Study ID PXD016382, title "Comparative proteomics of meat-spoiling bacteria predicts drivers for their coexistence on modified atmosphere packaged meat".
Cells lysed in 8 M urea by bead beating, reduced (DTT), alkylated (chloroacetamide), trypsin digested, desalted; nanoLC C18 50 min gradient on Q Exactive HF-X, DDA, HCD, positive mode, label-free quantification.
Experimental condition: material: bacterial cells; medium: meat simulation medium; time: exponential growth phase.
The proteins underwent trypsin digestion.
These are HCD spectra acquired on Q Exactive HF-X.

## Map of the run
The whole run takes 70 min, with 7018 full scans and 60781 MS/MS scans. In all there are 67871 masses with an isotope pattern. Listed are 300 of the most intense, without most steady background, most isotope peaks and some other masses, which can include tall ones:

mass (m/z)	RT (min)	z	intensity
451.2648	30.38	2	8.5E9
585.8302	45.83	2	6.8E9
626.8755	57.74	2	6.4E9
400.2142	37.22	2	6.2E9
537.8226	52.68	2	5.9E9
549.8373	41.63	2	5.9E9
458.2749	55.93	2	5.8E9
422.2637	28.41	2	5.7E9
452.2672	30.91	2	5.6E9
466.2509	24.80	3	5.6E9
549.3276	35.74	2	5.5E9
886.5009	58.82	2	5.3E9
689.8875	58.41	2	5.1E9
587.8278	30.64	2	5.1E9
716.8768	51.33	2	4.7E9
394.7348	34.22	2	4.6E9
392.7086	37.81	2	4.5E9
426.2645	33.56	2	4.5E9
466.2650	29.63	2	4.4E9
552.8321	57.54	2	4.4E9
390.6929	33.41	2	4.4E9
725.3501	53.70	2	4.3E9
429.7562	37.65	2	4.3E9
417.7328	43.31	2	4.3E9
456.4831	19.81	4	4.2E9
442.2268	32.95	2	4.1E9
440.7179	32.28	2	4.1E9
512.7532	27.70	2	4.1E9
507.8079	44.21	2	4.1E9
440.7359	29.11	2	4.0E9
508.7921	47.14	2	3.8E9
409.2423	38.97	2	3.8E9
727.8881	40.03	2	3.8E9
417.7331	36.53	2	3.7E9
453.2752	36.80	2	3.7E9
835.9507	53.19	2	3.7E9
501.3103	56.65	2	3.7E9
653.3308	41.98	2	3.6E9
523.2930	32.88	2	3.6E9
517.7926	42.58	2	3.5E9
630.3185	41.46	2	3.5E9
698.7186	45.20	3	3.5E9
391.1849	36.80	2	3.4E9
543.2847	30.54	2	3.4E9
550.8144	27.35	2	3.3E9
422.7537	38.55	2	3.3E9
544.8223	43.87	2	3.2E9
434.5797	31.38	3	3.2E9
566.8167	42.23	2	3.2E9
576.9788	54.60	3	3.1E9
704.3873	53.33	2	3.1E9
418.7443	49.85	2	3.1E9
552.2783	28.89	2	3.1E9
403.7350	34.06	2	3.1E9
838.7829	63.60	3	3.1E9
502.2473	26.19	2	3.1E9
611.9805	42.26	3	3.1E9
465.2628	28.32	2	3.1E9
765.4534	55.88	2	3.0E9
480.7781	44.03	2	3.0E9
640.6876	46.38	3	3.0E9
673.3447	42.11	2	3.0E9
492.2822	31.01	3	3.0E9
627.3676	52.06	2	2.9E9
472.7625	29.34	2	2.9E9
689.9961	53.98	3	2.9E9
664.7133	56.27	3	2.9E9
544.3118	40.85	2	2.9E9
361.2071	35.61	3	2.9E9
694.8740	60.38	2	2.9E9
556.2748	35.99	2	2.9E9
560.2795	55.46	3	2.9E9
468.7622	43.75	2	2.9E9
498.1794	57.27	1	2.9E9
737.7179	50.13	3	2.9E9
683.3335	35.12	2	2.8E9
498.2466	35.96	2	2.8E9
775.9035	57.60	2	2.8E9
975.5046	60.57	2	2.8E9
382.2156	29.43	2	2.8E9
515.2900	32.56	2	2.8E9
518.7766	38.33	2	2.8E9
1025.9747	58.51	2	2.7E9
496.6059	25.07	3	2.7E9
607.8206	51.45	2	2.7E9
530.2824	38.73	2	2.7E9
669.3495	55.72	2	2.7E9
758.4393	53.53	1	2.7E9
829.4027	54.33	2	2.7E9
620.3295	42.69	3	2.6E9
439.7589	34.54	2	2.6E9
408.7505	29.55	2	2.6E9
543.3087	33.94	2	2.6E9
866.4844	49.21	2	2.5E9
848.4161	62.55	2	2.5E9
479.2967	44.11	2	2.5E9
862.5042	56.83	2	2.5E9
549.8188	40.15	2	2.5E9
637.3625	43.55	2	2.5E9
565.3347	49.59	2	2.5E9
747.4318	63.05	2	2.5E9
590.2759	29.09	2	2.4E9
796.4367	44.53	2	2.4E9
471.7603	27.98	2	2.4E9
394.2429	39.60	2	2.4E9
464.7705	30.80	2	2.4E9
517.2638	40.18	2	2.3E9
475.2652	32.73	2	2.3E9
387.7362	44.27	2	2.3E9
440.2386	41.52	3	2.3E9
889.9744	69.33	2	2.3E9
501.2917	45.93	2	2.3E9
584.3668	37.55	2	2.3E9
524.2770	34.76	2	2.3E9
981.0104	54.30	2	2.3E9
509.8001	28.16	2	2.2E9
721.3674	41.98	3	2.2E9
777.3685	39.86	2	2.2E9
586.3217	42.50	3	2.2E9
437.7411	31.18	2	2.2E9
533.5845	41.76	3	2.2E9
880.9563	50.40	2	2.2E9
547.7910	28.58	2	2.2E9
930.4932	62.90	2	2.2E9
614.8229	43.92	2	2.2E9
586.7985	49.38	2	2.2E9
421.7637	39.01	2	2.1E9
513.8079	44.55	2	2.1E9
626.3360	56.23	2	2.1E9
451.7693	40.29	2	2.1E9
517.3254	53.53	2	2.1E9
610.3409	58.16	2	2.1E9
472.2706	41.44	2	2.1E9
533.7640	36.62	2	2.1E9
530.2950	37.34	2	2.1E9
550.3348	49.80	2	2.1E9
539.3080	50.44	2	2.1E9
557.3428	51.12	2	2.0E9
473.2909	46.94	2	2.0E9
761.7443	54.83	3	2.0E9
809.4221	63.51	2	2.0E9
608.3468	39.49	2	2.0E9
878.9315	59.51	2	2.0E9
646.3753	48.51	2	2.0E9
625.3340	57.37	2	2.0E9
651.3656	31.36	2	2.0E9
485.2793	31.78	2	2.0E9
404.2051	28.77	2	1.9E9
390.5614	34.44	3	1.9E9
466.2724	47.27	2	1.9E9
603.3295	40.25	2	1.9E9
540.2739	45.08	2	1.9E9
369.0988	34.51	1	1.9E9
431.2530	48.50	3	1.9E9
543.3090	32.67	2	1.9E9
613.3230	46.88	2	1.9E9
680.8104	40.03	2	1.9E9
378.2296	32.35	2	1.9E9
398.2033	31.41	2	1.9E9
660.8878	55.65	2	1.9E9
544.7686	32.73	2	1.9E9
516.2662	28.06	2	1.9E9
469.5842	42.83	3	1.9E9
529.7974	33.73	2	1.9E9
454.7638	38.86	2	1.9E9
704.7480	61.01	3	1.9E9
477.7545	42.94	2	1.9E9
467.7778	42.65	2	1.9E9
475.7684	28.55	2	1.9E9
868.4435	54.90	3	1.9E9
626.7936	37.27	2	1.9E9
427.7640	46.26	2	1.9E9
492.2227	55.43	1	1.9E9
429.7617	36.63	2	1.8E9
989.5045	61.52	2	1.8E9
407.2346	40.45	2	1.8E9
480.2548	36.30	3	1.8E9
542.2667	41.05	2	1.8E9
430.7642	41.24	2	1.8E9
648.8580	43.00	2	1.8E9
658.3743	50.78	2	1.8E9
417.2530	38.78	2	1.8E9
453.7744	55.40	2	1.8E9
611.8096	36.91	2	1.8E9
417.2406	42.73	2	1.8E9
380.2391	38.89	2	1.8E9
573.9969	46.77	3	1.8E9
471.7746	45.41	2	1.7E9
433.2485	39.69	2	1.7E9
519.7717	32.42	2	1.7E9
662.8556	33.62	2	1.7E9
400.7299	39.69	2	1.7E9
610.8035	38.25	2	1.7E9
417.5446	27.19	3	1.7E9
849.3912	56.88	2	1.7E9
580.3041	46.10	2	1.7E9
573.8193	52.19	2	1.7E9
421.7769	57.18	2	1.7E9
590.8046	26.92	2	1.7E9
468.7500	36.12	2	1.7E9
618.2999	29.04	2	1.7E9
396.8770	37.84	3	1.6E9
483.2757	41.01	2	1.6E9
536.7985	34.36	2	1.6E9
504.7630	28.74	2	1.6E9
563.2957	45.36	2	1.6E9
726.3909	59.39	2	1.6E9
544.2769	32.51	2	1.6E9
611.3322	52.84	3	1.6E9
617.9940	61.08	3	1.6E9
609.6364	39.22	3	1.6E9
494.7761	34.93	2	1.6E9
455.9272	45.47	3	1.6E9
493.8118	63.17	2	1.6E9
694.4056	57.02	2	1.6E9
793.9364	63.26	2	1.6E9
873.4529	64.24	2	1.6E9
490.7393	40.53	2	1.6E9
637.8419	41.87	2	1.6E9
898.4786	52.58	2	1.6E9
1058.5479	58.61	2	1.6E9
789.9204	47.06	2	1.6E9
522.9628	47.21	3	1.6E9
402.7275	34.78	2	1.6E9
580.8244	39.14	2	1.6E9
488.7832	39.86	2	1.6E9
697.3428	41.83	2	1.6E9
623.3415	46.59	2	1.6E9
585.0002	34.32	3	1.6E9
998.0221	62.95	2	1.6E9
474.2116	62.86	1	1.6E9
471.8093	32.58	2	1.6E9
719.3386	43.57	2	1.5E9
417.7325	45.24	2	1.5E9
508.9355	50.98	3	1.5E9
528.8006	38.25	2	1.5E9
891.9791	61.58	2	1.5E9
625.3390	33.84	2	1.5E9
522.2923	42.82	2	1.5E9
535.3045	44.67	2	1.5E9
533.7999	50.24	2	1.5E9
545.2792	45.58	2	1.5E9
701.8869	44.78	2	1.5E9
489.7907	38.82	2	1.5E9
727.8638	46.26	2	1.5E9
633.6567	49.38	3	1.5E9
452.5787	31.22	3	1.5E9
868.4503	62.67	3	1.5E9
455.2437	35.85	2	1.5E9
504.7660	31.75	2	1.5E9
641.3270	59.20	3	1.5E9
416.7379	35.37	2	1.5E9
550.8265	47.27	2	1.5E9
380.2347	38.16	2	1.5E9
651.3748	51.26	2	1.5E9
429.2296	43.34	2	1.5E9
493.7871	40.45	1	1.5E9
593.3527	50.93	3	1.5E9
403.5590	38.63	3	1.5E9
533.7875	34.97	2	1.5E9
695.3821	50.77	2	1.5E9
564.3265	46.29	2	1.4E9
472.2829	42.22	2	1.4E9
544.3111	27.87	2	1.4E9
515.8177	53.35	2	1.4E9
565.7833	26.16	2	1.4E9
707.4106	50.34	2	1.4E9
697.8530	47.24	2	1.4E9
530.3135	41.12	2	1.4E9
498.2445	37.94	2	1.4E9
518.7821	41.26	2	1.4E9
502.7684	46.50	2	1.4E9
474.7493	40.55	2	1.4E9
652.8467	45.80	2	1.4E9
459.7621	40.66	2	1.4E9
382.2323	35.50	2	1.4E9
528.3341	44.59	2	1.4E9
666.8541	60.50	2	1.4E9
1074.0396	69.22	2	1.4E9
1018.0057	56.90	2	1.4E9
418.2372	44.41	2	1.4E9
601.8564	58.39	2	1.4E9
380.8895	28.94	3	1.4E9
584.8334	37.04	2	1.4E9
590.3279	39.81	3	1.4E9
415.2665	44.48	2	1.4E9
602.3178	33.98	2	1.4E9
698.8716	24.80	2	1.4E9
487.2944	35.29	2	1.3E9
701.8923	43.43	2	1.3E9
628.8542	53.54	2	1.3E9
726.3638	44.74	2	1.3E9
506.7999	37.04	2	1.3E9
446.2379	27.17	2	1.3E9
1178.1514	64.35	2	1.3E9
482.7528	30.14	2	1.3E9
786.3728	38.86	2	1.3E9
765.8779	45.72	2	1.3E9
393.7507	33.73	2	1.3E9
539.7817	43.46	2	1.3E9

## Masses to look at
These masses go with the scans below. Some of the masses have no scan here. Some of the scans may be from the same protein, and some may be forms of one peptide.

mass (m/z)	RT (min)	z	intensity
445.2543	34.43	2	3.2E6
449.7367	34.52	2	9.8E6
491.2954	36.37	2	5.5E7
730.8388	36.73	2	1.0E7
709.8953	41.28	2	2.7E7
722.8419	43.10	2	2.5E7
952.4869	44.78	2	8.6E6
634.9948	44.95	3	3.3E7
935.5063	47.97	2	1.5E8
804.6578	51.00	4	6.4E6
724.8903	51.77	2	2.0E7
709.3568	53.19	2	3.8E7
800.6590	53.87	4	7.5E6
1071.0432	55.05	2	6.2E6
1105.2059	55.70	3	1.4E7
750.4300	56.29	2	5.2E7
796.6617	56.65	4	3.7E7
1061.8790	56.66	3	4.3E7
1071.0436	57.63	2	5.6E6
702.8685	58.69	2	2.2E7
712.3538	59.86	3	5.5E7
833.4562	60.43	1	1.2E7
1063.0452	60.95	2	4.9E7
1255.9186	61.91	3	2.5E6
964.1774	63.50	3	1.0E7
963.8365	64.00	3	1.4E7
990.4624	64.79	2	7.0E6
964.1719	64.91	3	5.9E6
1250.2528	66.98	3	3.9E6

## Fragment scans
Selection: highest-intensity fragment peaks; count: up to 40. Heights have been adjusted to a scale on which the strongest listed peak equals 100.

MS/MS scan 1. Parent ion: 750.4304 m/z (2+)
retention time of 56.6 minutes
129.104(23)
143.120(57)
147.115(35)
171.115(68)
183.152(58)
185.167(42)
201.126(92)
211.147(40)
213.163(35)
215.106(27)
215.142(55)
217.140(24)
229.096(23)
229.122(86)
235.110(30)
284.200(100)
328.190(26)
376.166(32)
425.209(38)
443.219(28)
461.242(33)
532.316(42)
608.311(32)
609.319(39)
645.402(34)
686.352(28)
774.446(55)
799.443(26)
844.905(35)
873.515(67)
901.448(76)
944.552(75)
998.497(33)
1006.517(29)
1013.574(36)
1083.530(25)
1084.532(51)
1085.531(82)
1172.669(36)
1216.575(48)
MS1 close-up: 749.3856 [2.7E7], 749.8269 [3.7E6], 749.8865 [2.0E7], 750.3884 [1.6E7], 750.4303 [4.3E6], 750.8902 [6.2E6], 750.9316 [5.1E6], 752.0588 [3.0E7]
Ranked matches: {"EVVDLAVEIGQTVK": 0.99}
Ion assignments: 129.10 (y1-18), 147.12 (y1), 201.13 (a2), 229.12 (b2), 328.19 (b3), 425.21 (b4-18), 443.22 (b4), 532.32 (y5), 645.40 (y6), 774.45 (y7), 873.52 (y8), 944.55 (y9), 1172.67 (y11)
Likely co-fragmented peptide: GILMSGSMIFGEQK [z=2] - 171.12 (b2), 284.20 (b3), 461.24 (y4), 608.31 (y5), 1083.53 (y10)

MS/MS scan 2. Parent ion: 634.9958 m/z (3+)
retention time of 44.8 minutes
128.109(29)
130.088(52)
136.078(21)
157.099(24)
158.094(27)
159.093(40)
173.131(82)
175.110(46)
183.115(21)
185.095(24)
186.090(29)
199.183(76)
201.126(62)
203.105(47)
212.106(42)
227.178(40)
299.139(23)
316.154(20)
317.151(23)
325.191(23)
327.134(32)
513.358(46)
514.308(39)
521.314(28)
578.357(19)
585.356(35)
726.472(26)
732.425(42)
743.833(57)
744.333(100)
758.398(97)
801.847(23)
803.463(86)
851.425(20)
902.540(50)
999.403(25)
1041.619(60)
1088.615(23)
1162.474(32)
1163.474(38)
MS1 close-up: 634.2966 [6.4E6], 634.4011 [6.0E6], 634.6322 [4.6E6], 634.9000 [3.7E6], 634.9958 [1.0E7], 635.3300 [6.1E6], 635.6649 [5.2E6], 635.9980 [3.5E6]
Ranked matches: {"TTNAPDNTWVAFAPNKR": 0.99}
Ion assignments: 158.09 (y1-17), 159.09 (imm. W), 175.11 (a2), 185.10 (b2-18), 203.11 (b2), 299.14 (b3-18), 317.15 (b3), 327.13 (PDN internal), 585.36 (y5), 732.43 (y6), 758.40 (y13^2), 803.46 (y7), 902.54 (y8), 1088.62 (y9)

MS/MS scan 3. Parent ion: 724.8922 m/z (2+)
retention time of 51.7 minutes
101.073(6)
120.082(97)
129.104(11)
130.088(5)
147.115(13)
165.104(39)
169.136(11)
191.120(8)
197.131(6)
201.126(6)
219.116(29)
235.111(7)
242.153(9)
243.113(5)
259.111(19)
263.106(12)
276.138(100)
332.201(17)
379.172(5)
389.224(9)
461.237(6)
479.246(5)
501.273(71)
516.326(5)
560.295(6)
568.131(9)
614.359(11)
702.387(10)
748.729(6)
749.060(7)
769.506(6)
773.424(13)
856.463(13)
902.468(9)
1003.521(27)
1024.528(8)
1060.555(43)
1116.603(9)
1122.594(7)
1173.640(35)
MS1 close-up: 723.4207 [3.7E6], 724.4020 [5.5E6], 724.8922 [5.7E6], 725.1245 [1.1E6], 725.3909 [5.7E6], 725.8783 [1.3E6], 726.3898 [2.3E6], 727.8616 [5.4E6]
Ranked matches: {"FQIGFNQLPAGEK": 0.99}
Ion assignments: 101.07 (imm. Q), 120.08 (imm. F), 129.10 (y1-18), 130.09 (y1-17), 147.12 (y1), 242.15 (QI internal), 243.11 (NQ internal), 259.11 (b2-17), 276.14 (b2), 389.22 (b3), 501.27 (y5), 614.36 (y6), 856.46 (y8), 1060.56 (y10), 1116.60 (b10), 1173.64 (y11)
Likely co-fragmented peptide: FAILTEAGEIQQK [z=2] - 219.12 (b2), 332.20 (b3), 702.39 (y6), 773.42 (y7), 902.47 (y8), 1003.52 (y9)

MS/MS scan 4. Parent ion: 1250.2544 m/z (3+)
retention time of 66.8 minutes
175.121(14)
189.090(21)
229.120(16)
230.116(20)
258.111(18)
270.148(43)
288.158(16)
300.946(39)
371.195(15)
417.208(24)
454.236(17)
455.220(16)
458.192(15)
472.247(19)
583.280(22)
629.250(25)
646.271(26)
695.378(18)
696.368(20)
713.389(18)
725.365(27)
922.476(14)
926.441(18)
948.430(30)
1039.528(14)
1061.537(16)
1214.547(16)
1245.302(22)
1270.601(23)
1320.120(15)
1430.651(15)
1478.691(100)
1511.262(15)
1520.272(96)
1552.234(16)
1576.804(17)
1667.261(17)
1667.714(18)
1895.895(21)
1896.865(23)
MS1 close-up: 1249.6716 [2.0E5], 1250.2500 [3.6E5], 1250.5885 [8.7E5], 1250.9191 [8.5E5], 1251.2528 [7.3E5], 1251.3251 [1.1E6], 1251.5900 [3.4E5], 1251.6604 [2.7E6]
Ranked matches: {"TSVENDFPGYVLVEMATPHDYNMTDEAWYVVR": 0.90}
Ion assignments: 175.12 (y1), 189.09 (b2), 270.15 (b3-18), 288.16 (b3), 417.21 (b4), 458.19 (VEND internal), 629.25 (b6-17), 646.27 (b6), 922.48 (y7), 948.43 (y15^2), 1270.60 (y21^2), 1320.12 (y22^2), 1478.69 (y25^2), 1552.23 (y26^2)

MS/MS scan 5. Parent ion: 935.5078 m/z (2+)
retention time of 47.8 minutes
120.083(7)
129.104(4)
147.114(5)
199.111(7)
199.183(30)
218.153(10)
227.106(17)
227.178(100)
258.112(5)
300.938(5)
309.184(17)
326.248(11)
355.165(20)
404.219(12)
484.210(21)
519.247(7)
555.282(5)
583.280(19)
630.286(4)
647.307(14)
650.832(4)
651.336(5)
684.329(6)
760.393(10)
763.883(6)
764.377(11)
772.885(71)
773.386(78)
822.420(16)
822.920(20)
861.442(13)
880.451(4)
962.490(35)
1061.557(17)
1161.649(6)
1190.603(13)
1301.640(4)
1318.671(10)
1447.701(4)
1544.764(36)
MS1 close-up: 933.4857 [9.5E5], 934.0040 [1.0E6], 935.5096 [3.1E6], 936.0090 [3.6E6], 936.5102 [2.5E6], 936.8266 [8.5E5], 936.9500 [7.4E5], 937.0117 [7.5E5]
Ranked matches: {"ILVPEQEVTTIQDGEAK": 0.99}
Ion assignments: 129.10 (y1-18), 147.11 (y1), 199.11 (PE-28 internal), 199.18 (a2), 218.15 (y2), 227.11 (PE internal), 227.18 (b2), 258.11 (EQ internal), 326.25 (b3), 355.17 (PEQ internal), 404.22 (y4), 484.21 (PEQE internal), 519.25 (y5), 583.28 (PEQEV internal), 630.29 (y6-17), 647.31 (y6), 650.83 (y12-18^2), 651.34 (y12-18^2 isotope), 684.33 (PEQEVT internal), 760.39 (y7), 763.88 (y14-18^2), 764.38 (y14-17^2), 772.89 (y14^2), 773.39 (y14^2 isotope), 822.42 (y15^2), 822.92 (y15^2 isotope), 861.44 (y8), 962.49 (y9), 1061.56 (y10), 1190.60 (y11), 1301.64 (y12-17), 1318.67 (y12), 1447.70 (y13), 1544.76 (y14)

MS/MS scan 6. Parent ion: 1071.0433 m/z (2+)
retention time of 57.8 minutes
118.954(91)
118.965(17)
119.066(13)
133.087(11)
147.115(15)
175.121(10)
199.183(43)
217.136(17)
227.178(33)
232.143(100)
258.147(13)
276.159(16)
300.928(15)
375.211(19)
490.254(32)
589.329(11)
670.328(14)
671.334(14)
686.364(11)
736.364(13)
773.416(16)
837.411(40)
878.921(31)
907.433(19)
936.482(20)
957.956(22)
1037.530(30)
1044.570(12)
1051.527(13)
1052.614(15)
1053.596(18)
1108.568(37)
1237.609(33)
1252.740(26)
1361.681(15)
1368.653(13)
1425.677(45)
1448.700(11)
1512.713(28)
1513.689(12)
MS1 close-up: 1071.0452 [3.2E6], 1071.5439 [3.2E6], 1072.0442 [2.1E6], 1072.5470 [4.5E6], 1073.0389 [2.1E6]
Ranked matches: {"IITGPFSGMEATVTM[Oxidation]VDVEK": 0.99}
Ion assignments: 147.12 (y1), 199.18 (a2), 227.18 (b2), 258.15 (y2-18), 276.16 (y2), 490.25 (y4), 589.33 (y5), 736.36 (y6), 773.42 (y7-64), 837.41 (y7), 878.92 (y16^2), 907.43 (y17^2), 936.48 (y8), 957.96 (y18^2), 1037.53 (y9), 1044.57 (y10-64), 1108.57 (y10), 1237.61 (y11), 1361.68 (y13-64), 1368.65 (y12), 1425.68 (y13), 1512.71 (y14)

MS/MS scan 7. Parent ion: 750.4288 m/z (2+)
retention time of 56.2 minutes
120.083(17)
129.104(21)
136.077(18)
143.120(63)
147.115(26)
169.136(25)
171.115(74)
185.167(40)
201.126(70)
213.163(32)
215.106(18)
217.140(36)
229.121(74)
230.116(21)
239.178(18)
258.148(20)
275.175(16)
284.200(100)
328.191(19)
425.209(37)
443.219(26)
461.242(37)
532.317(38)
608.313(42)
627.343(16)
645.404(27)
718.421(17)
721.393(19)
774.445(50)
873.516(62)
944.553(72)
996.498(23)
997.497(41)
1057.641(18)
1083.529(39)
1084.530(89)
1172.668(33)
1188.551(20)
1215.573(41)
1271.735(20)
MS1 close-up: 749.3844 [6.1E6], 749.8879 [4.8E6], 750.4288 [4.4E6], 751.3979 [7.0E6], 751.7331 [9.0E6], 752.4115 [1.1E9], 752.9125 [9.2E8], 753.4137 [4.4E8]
Same precursor as scan 1 and at about the same time. Recurring here: that scan's b4, y1, y5, y6, y7, y8, y9 and y11.
Ranked matches: {"EVVDLAVEIGQTVK": 0.99}
Ion assignments: 129.10 (y1-18), 147.12 (y1), 201.13 (a2), 215.11 (VD internal), 229.12 (b2), 230.12 (QT internal), 328.19 (b3), 425.21 (b4-18), 443.22 (b4), 532.32 (y5), 627.34 (b6), 645.40 (y6), 774.45 (y7), 873.52 (y8), 944.55 (y9), 1057.64 (y10), 1172.67 (y11), 1271.74 (y12)
Likely co-fragmented peptide: GILMSGSMIFGEQK [z=2] - 171.12 (b2), 275.18 (y2), 284.20 (b3), 461.24 (y4), 608.31 (y5), 721.39 (y6), 996.50 (y9), 1083.53 (y10)

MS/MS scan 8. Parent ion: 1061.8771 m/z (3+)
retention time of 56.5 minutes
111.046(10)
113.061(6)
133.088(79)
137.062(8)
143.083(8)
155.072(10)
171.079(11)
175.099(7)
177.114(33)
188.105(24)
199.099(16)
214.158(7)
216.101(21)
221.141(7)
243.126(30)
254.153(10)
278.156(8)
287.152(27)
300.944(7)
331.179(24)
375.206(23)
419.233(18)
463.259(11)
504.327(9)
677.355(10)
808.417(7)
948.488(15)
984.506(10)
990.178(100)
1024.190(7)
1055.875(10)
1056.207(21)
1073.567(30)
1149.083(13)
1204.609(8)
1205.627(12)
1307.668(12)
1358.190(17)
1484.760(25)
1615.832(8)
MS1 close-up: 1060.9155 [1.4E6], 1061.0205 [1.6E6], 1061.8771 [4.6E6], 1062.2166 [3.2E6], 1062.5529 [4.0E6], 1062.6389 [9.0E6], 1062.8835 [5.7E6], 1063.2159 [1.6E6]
Ranked matches: {"NTPGVTGFLGSHGAGSKPNSLMPEEVDLLMK": 0.90}
Ion assignments: 188.11 (a2), 216.10 (b2), 254.15 (PGV internal), 278.16 (y2), 375.21 (GFLG internal), 419.23 (TGFL internal), 504.33 (y4), 808.42 (y14^2), 990.18 (y29^3), 1055.88 (precursor-18^3), 1056.21 (precursor-17^3), 1073.57 (y9), 1149.08 (y22^2), 1204.61 (y10), 1205.63 (y23^2), 1307.67 (y25^2), 1358.19 (y26^2), 1484.76 (y29^2), 1615.83 (y14)

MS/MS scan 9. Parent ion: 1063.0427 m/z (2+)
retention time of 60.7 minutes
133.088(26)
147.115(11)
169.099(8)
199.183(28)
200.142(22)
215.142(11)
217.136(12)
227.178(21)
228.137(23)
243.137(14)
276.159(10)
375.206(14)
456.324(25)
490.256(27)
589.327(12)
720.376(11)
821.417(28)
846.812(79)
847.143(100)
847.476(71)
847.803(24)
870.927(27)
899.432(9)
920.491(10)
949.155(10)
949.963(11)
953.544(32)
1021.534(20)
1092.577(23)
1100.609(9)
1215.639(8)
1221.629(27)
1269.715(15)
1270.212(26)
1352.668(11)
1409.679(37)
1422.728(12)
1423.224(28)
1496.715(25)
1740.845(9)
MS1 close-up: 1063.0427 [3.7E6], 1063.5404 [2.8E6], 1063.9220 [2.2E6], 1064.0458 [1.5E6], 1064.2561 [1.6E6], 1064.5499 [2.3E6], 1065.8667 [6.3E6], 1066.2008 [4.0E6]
Against scan 6, this peptide measures about 16.00 Da lighter. Shared peaks include scan 6's b2, y1, y2, y4 and y5. Moved by the same mass: scan 6's y6 to 720.38, y7 to 821.42, y8 to 920.49, y9 to 1021.53, y10 to 1092.58.
Ranked matches: {"IITGPFSGMEATVTMVDVEK": 0.99}
Ion assignments: 147.12 (y1), 199.18 (a2), 227.18 (b2), 276.16 (y2), 490.26 (y4), 589.33 (y5), 720.38 (y6), 821.42 (y7), 870.93 (y16^2), 899.43 (y17^2), 920.49 (y8), 949.96 (y18^2), 1021.53 (y9), 1092.58 (y10), 1221.63 (y11), 1352.67 (y12), 1409.68 (y13), 1496.72 (y14), 1740.85 (y16)

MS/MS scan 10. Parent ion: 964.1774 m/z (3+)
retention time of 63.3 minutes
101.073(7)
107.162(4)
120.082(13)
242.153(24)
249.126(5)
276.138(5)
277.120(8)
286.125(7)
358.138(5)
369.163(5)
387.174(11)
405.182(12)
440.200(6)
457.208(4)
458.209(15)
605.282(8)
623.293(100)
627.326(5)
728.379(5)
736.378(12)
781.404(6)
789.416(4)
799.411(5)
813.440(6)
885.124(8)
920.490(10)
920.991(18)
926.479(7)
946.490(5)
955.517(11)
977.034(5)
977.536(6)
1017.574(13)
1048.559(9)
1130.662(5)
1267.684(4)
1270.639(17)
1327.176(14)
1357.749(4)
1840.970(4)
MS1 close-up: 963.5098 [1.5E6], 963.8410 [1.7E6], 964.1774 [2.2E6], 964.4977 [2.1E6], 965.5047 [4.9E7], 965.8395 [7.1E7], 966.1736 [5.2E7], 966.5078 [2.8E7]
Ranked matches: {"FEQFAEAILPILNTNGQQWYAHVAK picked at isotope +2": 0.45, "FEQFAEAILPILNTN[Deamidated]GQQWYAHVAK picked at isotope +1": 0.10, "anything else": 0.45}
Ion assignments for the leading candidate: 101.07 (imm. Q), 120.08 (imm. F), 249.13 (a2), 276.14 (QF internal), 277.12 (b2), 387.17 (b3-18), 405.18 (b3), 605.28 (b5-18), 623.29 (b5), 920.49 (y16^2), 920.99 (y16^2 isotope), 977.03 (y17^2), 977.54 (y17^2 isotope), 1327.18 (b23-18^2)

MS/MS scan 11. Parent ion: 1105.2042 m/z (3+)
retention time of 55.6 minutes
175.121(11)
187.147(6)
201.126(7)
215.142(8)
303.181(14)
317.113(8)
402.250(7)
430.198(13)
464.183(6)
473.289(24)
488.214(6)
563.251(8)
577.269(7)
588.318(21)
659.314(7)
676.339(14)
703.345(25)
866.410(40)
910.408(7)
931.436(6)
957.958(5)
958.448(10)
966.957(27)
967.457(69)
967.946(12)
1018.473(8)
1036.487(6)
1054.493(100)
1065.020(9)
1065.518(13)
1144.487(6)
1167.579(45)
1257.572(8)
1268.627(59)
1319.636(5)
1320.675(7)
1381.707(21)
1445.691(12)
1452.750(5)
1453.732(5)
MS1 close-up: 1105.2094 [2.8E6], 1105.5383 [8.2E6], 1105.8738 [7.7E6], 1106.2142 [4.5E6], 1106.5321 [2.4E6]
Ranked matches: {"LSNDFVLSSDHMVNTSNALTLSTYDDAVQR": 0.99}
Ion assignments: 175.12 (y1), 187.15 (LT-28 internal), 201.13 (b2), 215.14 (LT internal), 303.18 (y2), 317.11 (SND internal), 402.25 (y3), 430.20 (b4), 464.18 (SNDF internal), 473.29 (y4), 577.27 (b5), 588.32 (y5), 659.31 (b6-17), 676.34 (b6), 703.35 (y6), 866.41 (y7), 931.44 (b17^2), 958.45 (b18-17^2), 966.96 (b18^2), 967.46 (y8), 1036.49 (y9-18), 1054.49 (y9), 1065.02 (b20-18^2), 1065.52 (b20-18^2 isotope), 1167.58 (y10), 1268.63 (y11), 1319.64 (y24^2), 1381.71 (y12), 1445.69 (b13), 1452.75 (y13)

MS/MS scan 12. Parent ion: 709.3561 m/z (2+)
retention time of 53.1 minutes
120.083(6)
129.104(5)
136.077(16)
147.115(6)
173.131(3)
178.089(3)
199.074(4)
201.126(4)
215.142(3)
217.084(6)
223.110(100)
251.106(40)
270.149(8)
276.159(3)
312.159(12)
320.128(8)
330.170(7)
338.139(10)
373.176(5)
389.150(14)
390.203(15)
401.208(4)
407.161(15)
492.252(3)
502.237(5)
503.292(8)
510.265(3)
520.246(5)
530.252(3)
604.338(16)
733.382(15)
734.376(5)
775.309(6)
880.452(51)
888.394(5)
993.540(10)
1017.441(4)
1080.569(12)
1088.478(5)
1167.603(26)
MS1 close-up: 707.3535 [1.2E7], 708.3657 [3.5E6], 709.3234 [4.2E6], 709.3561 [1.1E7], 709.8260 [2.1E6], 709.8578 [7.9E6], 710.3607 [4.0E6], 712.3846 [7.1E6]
Ranked matches: {"SYSSIFETLNEK": 0.99}
Ion assignments: 120.08 (imm. F), 129.10 (y1-18), 136.08 (imm. Y), 147.12 (y1), 173.13 (SI-28 internal), 201.13 (SI internal), 215.14 (TL internal), 223.11 (a2), 251.11 (b2), 276.16 (y2), 320.13 (b3-18), 338.14 (b3), 373.18 (y3-17), 390.20 (y3), 407.16 (b4-18), 503.29 (y4), 520.25 (b5-18), 604.34 (y5), 733.38 (y6), 880.45 (y7), 993.54 (y8), 1080.57 (y9), 1167.60 (y10)

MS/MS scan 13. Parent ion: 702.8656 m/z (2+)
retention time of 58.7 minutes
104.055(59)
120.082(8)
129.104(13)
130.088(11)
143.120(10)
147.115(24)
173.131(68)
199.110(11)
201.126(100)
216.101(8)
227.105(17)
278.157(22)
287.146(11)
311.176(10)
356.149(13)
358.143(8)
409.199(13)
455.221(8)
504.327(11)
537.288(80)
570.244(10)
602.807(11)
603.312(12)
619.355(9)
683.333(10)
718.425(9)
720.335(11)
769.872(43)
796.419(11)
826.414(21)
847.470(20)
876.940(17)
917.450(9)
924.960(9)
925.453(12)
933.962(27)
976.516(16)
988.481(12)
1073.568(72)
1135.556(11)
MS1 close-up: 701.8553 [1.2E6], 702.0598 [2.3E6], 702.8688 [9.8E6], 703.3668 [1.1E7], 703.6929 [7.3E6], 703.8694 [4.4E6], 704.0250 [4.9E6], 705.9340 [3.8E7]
Compared with scan 8, this peptide measures about 1778.89 Da lighter. Recurring here: that scan's y2, y4 and y9.
Ranked matches: {"SLMPEEVDLLMK": 0.99}
Ion assignments: 104.06 (imm. M), 129.10 (y1-18), 130.09 (y1-17), 147.12 (y1), 173.13 (a2), 199.11 (PE-28 internal), 201.13 (b2), 227.11 (PE internal), 278.16 (y2), 356.15 (PEE internal), 455.22 (PEEV internal), 504.33 (y4), 537.29 (y9^2), 570.24 (PEEVD internal), 602.81 (y10^2), 603.31 (y10^2 isotope), 619.36 (y5), 683.33 (PEEVDL internal), 718.43 (y6), 847.47 (y7), 976.52 (y8), 1073.57 (y9)

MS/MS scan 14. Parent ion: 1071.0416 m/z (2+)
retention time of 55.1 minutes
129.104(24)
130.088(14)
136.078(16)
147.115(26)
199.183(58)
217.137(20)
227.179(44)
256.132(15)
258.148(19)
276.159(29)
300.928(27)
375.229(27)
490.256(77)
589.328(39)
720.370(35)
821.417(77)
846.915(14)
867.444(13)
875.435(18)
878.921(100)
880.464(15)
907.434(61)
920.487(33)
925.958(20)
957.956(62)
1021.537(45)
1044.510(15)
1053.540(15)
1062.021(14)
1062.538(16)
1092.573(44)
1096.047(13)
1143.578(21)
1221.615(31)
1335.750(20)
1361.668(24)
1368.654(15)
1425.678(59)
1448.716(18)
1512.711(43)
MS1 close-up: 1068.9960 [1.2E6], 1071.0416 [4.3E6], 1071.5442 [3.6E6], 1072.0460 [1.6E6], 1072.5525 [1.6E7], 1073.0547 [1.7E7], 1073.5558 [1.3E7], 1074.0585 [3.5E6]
Same precursor as scan 6, but 3 min earlier. A modification may sit on another residue here, which would move the fragments between the two sites. Shared peaks include scan 6's y4, y5, y12, y13, y14, y16^2, y17^2 and y18^2.
Ranked matches: {"IITGPFSGM[Oxidation]EATVTMVDVEK": 0.99}
Ion assignments: 129.10 (y1-18), 130.09 (y1-17), 147.12 (y1), 199.18 (a2), 227.18 (b2), 256.13 (TGP internal), 258.15 (y2-18), 276.16 (y2), 375.23 (y3), 490.26 (y4), 589.33 (y5), 720.37 (y6), 821.42 (y7), 875.44 (y17-64^2), 878.92 (y16^2), 907.43 (y17^2), 920.49 (y8), 925.96 (y18-64^2), 957.96 (y18^2), 1021.54 (y9), 1062.54 (precursor-17^2), 1092.57 (y10), 1221.62 (y11), 1368.65 (y12), 1425.68 (y13), 1448.72 (y14-64), 1512.71 (y14)

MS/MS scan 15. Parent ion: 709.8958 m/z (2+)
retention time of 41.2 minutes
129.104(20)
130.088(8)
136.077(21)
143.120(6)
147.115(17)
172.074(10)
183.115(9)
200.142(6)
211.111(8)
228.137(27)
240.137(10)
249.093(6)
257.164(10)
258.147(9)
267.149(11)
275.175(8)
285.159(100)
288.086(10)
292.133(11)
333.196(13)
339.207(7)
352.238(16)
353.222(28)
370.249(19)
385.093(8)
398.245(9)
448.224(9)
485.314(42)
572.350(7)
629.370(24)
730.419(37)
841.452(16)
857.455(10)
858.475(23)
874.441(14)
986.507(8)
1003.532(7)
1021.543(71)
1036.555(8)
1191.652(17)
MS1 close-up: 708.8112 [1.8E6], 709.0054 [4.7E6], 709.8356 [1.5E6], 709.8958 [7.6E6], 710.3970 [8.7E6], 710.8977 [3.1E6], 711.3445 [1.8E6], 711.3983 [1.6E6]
Ranked matches: {"INGIYQTGSPLQK": 0.99}
Ion assignments: 129.10 (y1-18), 130.09 (y1-17), 136.08 (imm. Y), 147.12 (y1), 172.07 (NG internal), 200.14 (a2), 211.11 (b2-17), 228.14 (b2), 257.16 (a3), 258.15 (y2-17), 267.15 (b3-18), 275.18 (y2), 285.16 (b3), 292.13 (YQ internal), 339.21 (PLQ internal), 370.25 (y3-18), 398.25 (b4), 448.22 (NGIY internal), 485.31 (y4), 572.35 (y5), 629.37 (y6), 730.42 (y7), 841.45 (y8-17), 858.48 (y8), 1003.53 (y9-18), 1021.54 (y9), 1191.65 (y11)

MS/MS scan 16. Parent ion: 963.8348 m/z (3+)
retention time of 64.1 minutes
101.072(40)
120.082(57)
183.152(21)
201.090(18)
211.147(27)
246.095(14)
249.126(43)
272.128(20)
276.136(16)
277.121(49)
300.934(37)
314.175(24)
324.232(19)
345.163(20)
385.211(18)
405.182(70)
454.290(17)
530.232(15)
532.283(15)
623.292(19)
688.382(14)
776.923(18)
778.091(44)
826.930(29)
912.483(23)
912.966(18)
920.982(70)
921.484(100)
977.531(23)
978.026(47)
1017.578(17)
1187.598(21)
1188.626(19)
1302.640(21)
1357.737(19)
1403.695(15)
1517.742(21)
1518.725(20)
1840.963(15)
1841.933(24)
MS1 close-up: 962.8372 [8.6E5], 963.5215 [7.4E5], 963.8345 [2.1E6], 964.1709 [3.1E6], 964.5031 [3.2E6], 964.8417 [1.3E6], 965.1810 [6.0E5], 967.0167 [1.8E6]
Ranked matches: {"FEQFAEAILPILNTN[Deamidated]GQQWYAHVAK": 0.90}
Ion assignments: 101.07 (imm. Q), 120.08 (imm. F), 249.13 (a2), 272.13 (AEA internal), 277.12 (b2), 314.18 (EAI internal), 324.23 (ILP internal), 385.21 (AEAI internal), 405.18 (b3), 454.29 (y4), 623.29 (b5), 688.38 (y6), 912.48 (y16-17^2), 920.98 (y16^2), 921.48 (y16^2 isotope), 977.53 (y17^2), 978.03 (y17^2 isotope), 1187.60 (y10), 1302.64 (y11), 1403.70 (y12), 1517.74 (y13), 1840.96 (y16)

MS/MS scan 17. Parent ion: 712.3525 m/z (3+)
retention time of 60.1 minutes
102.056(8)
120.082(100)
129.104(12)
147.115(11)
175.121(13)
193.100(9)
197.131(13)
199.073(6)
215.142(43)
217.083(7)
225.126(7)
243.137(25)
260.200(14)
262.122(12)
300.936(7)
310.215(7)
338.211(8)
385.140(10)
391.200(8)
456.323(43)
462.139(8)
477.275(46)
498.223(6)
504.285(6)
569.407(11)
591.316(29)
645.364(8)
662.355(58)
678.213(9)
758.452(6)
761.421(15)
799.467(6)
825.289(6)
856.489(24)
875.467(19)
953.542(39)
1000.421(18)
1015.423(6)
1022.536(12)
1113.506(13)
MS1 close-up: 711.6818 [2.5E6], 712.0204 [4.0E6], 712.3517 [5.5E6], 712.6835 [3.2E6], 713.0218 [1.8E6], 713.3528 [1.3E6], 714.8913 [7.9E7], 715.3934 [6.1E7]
Ranked matches: {"MFKDSDFEIFNVASLTDR": 0.99}
Ion assignments: 102.06 (imm. E), 120.08 (imm. F), 175.12 (y1), 197.13 (LT-18 internal), 199.07 (TD-18 internal), 215.14 (LT internal), 217.08 (TD internal), 225.13 (EI-18 internal), 243.14 (EI internal), 262.12 (FN internal), 391.20 (y3), 504.29 (y4), 591.32 (y5), 662.36 (y6), 761.42 (y7), 875.47 (y8), 1000.42 (b8), 1022.54 (y9), 1113.51 (b9)

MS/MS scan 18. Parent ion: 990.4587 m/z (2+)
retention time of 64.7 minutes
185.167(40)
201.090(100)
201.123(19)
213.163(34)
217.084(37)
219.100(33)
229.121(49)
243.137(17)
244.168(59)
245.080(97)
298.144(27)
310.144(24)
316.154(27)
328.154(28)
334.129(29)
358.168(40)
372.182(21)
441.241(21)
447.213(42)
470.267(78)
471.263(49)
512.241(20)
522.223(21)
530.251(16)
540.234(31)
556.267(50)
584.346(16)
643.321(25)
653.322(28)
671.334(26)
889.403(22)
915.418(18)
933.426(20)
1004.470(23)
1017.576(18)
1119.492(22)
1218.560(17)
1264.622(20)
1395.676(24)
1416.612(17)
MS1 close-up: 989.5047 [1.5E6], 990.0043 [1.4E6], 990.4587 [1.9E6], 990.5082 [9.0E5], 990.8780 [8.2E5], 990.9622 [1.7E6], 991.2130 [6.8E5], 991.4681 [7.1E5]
Ranked matches: {"ETPTELDFADVDTVLDEA": 0.90}
Ion assignments: 201.09 (y2-18), 219.10 (y2), 298.14 (VDT-18 internal), 310.14 (b3-18), 316.15 (VDT internal), 328.15 (b3), 334.13 (y3), 441.24 (PTEL internal), 447.21 (y4), 540.23 (b5-18), 556.27 (PTELD internal), 653.32 (b6-18), 671.33 (b6), 915.42 (b8-18), 933.43 (b8), 1004.47 (b9), 1119.49 (b10), 1218.56 (b11), 1416.61 (b13-18)

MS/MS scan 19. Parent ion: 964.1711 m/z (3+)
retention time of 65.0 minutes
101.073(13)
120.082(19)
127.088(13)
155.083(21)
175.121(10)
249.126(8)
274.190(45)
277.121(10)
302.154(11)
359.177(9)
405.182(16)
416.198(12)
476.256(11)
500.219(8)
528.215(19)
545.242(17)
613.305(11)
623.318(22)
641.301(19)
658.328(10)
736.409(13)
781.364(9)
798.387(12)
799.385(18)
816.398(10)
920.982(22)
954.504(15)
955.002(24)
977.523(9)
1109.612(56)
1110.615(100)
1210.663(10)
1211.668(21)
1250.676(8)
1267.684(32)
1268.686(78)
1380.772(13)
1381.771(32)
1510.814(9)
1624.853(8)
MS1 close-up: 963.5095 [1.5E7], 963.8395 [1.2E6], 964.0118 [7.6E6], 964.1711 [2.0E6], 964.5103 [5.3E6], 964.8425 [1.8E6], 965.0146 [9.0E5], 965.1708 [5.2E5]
Ranked matches: no confident match

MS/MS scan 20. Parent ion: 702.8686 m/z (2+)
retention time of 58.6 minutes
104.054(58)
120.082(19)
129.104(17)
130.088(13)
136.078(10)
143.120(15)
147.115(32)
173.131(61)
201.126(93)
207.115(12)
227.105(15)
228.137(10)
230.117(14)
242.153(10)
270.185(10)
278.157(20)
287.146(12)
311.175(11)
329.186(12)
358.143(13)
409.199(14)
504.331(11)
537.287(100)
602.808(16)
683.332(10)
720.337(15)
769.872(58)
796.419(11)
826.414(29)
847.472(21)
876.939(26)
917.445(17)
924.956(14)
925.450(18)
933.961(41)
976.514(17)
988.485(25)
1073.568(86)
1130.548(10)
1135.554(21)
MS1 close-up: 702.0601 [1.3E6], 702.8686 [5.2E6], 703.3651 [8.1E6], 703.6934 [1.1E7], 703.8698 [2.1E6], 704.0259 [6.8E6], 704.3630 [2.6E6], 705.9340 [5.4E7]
Same precursor as scan 13 and at about the same time. The peaks in common include that scan's y1, y2, y4, y7, y8, y9, y9^2 and y10^2.
Ranked matches: {"SLMPEEVDLLMK": 0.99}
Ion assignments: 104.05 (imm. M), 129.10 (y1-18), 130.09 (y1-17), 147.12 (y1), 173.13 (a2), 201.13 (b2), 227.11 (PE internal), 278.16 (y2), 504.33 (y4), 537.29 (y9^2), 602.81 (y10^2), 683.33 (PEEVDL internal), 847.47 (y7), 976.51 (y8), 1073.57 (y9)

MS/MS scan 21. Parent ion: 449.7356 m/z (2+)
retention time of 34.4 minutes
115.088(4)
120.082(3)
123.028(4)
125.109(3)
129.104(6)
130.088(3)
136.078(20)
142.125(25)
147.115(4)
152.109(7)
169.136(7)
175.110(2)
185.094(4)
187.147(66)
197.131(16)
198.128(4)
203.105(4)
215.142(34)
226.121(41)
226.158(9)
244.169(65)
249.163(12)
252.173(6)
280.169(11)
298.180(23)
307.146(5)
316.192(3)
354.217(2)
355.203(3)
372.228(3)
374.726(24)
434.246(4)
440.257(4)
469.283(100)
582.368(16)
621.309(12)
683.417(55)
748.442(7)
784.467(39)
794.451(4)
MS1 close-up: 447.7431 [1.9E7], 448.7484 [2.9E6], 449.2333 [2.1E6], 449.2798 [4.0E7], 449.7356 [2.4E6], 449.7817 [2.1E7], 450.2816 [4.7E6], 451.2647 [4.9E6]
Ranked matches: not identified

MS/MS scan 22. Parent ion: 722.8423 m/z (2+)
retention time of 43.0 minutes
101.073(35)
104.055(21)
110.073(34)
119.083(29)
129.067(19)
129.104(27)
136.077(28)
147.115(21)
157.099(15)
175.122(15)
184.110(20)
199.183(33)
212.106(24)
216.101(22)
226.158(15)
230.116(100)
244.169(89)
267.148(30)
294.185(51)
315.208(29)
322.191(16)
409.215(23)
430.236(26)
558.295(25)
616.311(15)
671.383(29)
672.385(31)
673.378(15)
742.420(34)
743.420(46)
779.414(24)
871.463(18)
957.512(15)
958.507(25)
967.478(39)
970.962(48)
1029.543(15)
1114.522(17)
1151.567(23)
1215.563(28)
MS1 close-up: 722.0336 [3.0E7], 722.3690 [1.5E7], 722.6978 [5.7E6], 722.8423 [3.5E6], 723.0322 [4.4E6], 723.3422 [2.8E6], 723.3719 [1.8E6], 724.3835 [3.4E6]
Ranked matches: {"TQTM[Oxidation]GMSEQIFR": 0.99}
Ion assignments: 101.07 (imm. Q), 104.06 (imm. M), 175.12 (y1), 212.11 (b2-18), 230.12 (b2), 322.19 (y2), 779.41 (y6), 967.48 (y8), 1114.52 (y9), 1151.57 (y10-64), 1215.56 (y10)
Likely co-fragmented peptide: AGTMTTVHAYTASQALQDAPK [z=3] - 129.07 (b2), 147.12 (y1), 244.17 (y2), 315.21 (y3), 430.24 (y4), 558.30 (y5), 671.38 (y6), 742.42 (y7), 957.51 (y9)

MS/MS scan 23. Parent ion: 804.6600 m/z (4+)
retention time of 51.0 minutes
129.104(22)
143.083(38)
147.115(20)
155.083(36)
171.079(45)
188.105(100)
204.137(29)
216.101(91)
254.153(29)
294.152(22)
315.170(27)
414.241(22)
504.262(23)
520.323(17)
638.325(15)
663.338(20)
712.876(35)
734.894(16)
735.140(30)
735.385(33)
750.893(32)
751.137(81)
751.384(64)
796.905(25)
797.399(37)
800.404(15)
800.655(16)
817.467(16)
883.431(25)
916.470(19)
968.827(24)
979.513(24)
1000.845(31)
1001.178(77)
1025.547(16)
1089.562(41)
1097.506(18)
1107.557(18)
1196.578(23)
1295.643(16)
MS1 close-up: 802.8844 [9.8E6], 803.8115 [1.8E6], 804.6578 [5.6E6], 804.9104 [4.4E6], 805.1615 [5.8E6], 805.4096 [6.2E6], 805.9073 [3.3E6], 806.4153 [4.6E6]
Ranked matches: {"NTPGVTGFLGSHGAGSKPNSLM[Oxidation]PEEVDLLM[Oxidation]K": 0.60, "anything else": 0.40}
Ion assignments: 129.10 (y1-18), 147.12 (y1), 188.11 (a2), 216.10 (b2), 254.15 (PGV internal), 294.15 (y2), 315.17 (NSL internal), 520.32 (y4), 800.40 (precursor-17^4), 800.66 (precursor-17^4 isotope), 916.47 (y26^3), 1000.85 (y29^3), 1001.18 (y29^3 isotope), 1089.56 (y9)

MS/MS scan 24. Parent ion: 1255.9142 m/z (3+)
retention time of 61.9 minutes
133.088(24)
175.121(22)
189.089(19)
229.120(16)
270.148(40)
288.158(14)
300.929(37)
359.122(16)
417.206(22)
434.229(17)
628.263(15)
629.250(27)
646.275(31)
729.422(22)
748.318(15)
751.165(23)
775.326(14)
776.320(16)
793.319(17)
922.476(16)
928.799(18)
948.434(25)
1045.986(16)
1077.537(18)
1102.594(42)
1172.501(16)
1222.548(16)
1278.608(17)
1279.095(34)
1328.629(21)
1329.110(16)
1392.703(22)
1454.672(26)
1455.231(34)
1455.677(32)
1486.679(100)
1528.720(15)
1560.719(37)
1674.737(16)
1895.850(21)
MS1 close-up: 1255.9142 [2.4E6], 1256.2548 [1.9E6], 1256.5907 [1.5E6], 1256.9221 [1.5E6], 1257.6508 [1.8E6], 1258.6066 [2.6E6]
Ranked matches: {"TSVENDFPGYVLVEM[Oxidation]ATPHDYNMTDEAWYVVR picked at isotope +1": 0.85, "anything else": 0.15}
Ion assignments: 175.12 (y1), 189.09 (b2), 229.12 (VE internal), 270.15 (b3-18), 288.16 (b3), 359.12 (END internal), 417.21 (b4), 628.26 (b6-18), 629.25 (b6-17), 646.28 (b6), 775.33 (b7-18), 776.32 (b7-17), 922.48 (y7), 948.43 (y15^2), 1172.50 (y19^2), 1278.61 (y21^2), 1486.68 (y25^2), 1528.72 (y12-18), 1674.74 (y28^2), 1895.85 (y15)

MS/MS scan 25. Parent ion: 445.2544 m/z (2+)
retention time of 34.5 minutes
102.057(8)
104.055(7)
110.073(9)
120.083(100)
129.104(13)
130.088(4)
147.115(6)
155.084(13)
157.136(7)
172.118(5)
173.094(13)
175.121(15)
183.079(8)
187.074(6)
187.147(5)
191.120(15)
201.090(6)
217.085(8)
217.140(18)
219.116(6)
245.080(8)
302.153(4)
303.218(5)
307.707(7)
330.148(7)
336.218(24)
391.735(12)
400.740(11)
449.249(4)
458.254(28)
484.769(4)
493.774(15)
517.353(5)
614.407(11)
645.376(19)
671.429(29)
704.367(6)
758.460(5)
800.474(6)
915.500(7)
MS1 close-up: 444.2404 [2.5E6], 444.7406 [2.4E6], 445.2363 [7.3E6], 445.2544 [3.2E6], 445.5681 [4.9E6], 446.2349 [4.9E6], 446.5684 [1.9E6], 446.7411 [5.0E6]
Ranked matches: {"MLTQQLR": 0.90}
Ion assignments: 104.06 (imm. M), 175.12 (y1), 217.14 (a2), 645.38 (y5), 758.46 (y6)

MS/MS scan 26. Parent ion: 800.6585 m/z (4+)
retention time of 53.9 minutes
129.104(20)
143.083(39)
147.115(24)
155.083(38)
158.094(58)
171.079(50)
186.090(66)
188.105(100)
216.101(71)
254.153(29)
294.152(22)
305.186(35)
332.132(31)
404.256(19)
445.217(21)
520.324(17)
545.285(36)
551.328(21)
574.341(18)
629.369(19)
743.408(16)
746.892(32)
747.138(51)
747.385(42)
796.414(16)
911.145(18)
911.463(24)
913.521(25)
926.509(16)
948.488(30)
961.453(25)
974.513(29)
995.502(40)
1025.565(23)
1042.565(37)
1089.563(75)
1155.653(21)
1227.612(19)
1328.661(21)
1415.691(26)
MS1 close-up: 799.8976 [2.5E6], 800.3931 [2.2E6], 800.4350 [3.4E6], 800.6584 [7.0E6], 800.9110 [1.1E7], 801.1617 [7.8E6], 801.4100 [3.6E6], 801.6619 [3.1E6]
Relative to scan 8, this peptide measures about 16.00 Da heavier. Recurring here: that scan's b2. Moved by the same mass: scan 8's y2 to 294.15, y4 to 520.32, y9 to 1089.56.
Ranked matches: {"NTPGVTGFLGSHGAGSKPNSLMPEEVDLLM[Oxidation]K": 0.60, "anything else": 0.40}
Ion assignments: 129.10 (y1-18), 147.12 (y1), 186.09 (GAG internal), 188.11 (a2), 216.10 (b2), 254.15 (PGV internal), 294.15 (y2), 520.32 (y4), 545.29 (y9^2), 746.89 (y29^4), 747.14 (y29^4 isotope), 747.39 (y29^4 2nd isotope), 1025.57 (y9-64), 1089.56 (y9)

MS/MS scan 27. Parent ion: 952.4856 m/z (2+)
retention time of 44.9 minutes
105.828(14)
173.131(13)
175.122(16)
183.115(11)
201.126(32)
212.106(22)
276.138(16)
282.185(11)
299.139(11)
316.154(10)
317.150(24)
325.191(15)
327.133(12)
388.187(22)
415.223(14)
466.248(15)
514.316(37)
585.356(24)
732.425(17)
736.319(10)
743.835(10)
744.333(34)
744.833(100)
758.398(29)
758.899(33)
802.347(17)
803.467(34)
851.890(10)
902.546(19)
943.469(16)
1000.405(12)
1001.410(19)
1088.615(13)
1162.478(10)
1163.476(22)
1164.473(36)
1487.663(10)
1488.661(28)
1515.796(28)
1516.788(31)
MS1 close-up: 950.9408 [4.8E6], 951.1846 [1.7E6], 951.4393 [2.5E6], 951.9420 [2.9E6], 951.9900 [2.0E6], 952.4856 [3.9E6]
Ranked matches: {"TTNAPDNTWVAFAPNKR picked at isotope +1": 0.95}
Ion assignments: 175.12 (y1), 299.14 (b3-18), 317.15 (b3), 327.13 (PDN internal), 388.19 (b4), 514.32 (y4), 585.36 (y5), 732.43 (y6), 758.40 (y13^2), 758.90 (y13^2 isotope), 803.47 (y7), 943.47 (precursor-17^2), 1088.62 (y9), 1515.80 (y13), 1516.79 (y13 isotope)

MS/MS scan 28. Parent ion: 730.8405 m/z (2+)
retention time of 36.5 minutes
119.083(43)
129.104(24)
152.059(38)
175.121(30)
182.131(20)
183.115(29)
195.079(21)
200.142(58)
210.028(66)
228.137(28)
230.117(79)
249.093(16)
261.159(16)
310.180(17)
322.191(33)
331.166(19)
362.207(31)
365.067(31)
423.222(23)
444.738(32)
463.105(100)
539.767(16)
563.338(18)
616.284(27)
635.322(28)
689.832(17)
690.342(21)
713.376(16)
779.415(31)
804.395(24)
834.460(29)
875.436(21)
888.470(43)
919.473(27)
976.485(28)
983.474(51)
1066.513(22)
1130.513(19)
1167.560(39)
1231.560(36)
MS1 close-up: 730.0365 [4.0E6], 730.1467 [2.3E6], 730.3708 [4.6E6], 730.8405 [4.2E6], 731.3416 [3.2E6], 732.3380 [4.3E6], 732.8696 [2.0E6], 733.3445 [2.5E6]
Relative to scan 22, this peptide measures about 16.00 Da heavier. The peaks in common include that scan's b2, y1, y2 and y6. Moved by the same mass: that scan's y8 to 983.47, y9 to 1130.51, y10 to 1231.56.
Ranked matches: {"TQTM[Oxidation]GM[Oxidation]SEQIFR": 0.99}
Ion assignments: 175.12 (y1), 230.12 (b2), 322.19 (y2), 331.17 (b3), 563.34 (y4), 616.28 (y10^2), 779.42 (y6), 919.47 (y8-64), 983.47 (y8), 1066.51 (y9-64), 1130.51 (y9), 1167.56 (y10-64), 1231.56 (y10)

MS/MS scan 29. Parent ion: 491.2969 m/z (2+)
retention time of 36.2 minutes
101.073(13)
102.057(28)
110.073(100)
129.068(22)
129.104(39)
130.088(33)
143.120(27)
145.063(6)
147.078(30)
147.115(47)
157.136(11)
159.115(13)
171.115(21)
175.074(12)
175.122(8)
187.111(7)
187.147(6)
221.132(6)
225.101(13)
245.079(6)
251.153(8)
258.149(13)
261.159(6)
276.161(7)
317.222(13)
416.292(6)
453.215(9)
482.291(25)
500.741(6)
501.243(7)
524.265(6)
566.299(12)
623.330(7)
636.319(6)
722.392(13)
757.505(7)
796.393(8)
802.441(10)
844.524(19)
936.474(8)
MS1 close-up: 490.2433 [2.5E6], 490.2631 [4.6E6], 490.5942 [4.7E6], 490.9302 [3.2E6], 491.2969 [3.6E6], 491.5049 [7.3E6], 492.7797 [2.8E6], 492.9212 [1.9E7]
Ranked matches: {"HSEVLVGIK": 0.99}
Ion assignments: 102.06 (imm. E), 110.07 (imm. H), 129.10 (y1-18), 130.09 (y1-17), 143.12 (GI-28 internal), 147.12 (y1), 171.12 (GI internal), 225.10 (b2), 317.22 (y3), 416.29 (y4), 453.22 (b4), 482.29 (precursor-18^2), 566.30 (b5), 722.39 (b7), 844.52 (y8)

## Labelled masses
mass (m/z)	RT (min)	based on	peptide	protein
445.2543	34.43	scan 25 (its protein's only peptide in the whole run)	MLTQQLR	Helix-turn-helix transcriptional regulator (A0AB35FZV4) (rests on one peptide)
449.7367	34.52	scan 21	not assigned	-
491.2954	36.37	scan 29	HSEVLVGIK	UPF0637 protein KII88_09430 (A0AB35G2P5)
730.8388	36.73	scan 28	TQTM[Oxidation]GM[Oxidation]SEQIFR	nusG
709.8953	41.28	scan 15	INGIYQTGSPLQK	nrdF
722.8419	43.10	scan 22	TQTM[Oxidation]GMSEQIFR	nusG
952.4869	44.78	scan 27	TTNAPDNTWVAFAPNKR picked at isotope +1	UPF0637 protein KII88_09430 (A0AB35G2P5)
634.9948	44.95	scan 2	TTNAPDNTWVAFAPNKR	UPF0637 protein KII88_09430 (A0AB35G2P5)
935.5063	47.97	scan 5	ILVPEQEVTTIQDGEAK	nusG
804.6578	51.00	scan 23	NTPGVTGFLGSHGAGSKPNSLM[Oxidation]PEEVDLLM[Oxidation]K (uncertain)	nusG, if the peptide is right
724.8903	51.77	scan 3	FQIGFNQLPAGEK	nrdF
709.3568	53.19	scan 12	SYSSIFETLNEK	nrdF
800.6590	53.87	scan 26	NTPGVTGFLGSHGAGSKPNSLMPEEVDLLM[Oxidation]K (uncertain)	nusG, if the peptide is right
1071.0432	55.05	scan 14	IITGPFSGM[Oxidation]EATVTMVDVEK	nusG
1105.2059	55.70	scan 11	LSNDFVLSSDHMVNTSNALTLSTYDDAVQR	UPF0637 protein KII88_09430 (A0AB35G2P5)
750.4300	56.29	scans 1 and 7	EVVDLAVEIGQTVK	nusG
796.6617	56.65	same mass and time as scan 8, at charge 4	NTPGVTGFLGSHGAGSKPNSLMPEEVDLLMK	nusG
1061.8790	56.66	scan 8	NTPGVTGFLGSHGAGSKPNSLMPEEVDLLMK	nusG
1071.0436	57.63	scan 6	IITGPFSGMEATVTM[Oxidation]VDVEK	nusG
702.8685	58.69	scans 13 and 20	SLMPEEVDLLMK	nusG
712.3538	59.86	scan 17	MFKDSDFEIFNVASLTDR	UPF0637 protein KII88_09430 (A0AB35G2P5)
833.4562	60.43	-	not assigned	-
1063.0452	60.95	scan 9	IITGPFSGMEATVTMVDVEK	nusG
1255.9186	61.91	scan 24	TSVENDFPGYVLVEM[Oxidation]ATPHDYNMTDEAWYVVR picked at isotope +1	nusG
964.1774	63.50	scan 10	FEQFAEAILPILNTNGQQWYAHVAK picked at isotope +2 (only a guess)	UPF0637 protein KII88_09430 (A0AB35G2P5), if the peptide is right
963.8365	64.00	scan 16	FEQFAEAILPILNTN[Deamidated]GQQWYAHVAK	UPF0637 protein KII88_09430 (A0AB35G2P5)
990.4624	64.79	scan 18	ETPTELDFADVDTVLDEA	nusG
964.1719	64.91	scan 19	not assigned	-
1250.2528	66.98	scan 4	TSVENDFPGYVLVEMATPHDYNMTDEAWYVVR	nusG

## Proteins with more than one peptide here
- Scans 1, 4, 5, 6, 7, 8, 9, 13, 14, 18, 20, 22, 24 and 28: 8 peptides of Transcription termination/antitermination protein NusG (nusG, A0AB35G191). These scans cover residues 48-139, 147-180 and 193-210 of its 210 residues. Scans 23 and 26 may belong here too.
- Scans 2, 11, 16, 17, 27 and 29: 5 peptides of UPF0637 protein KII88_09430 (KII88_09430, A0AB35G2P5). These scans cover residues 1-18, 30-54, 59-75, 124-153 and 159-167 of its 199 residues. Scan 10 may belong here too.
- Scans 3, 12 and 15: 3 peptides of Ribonucleoside-diphosphate reductase subunit beta (nrdF, A0AB35FZX6). These scans cover residues 108-119, 142-154 and 207-219 of its 325 residues.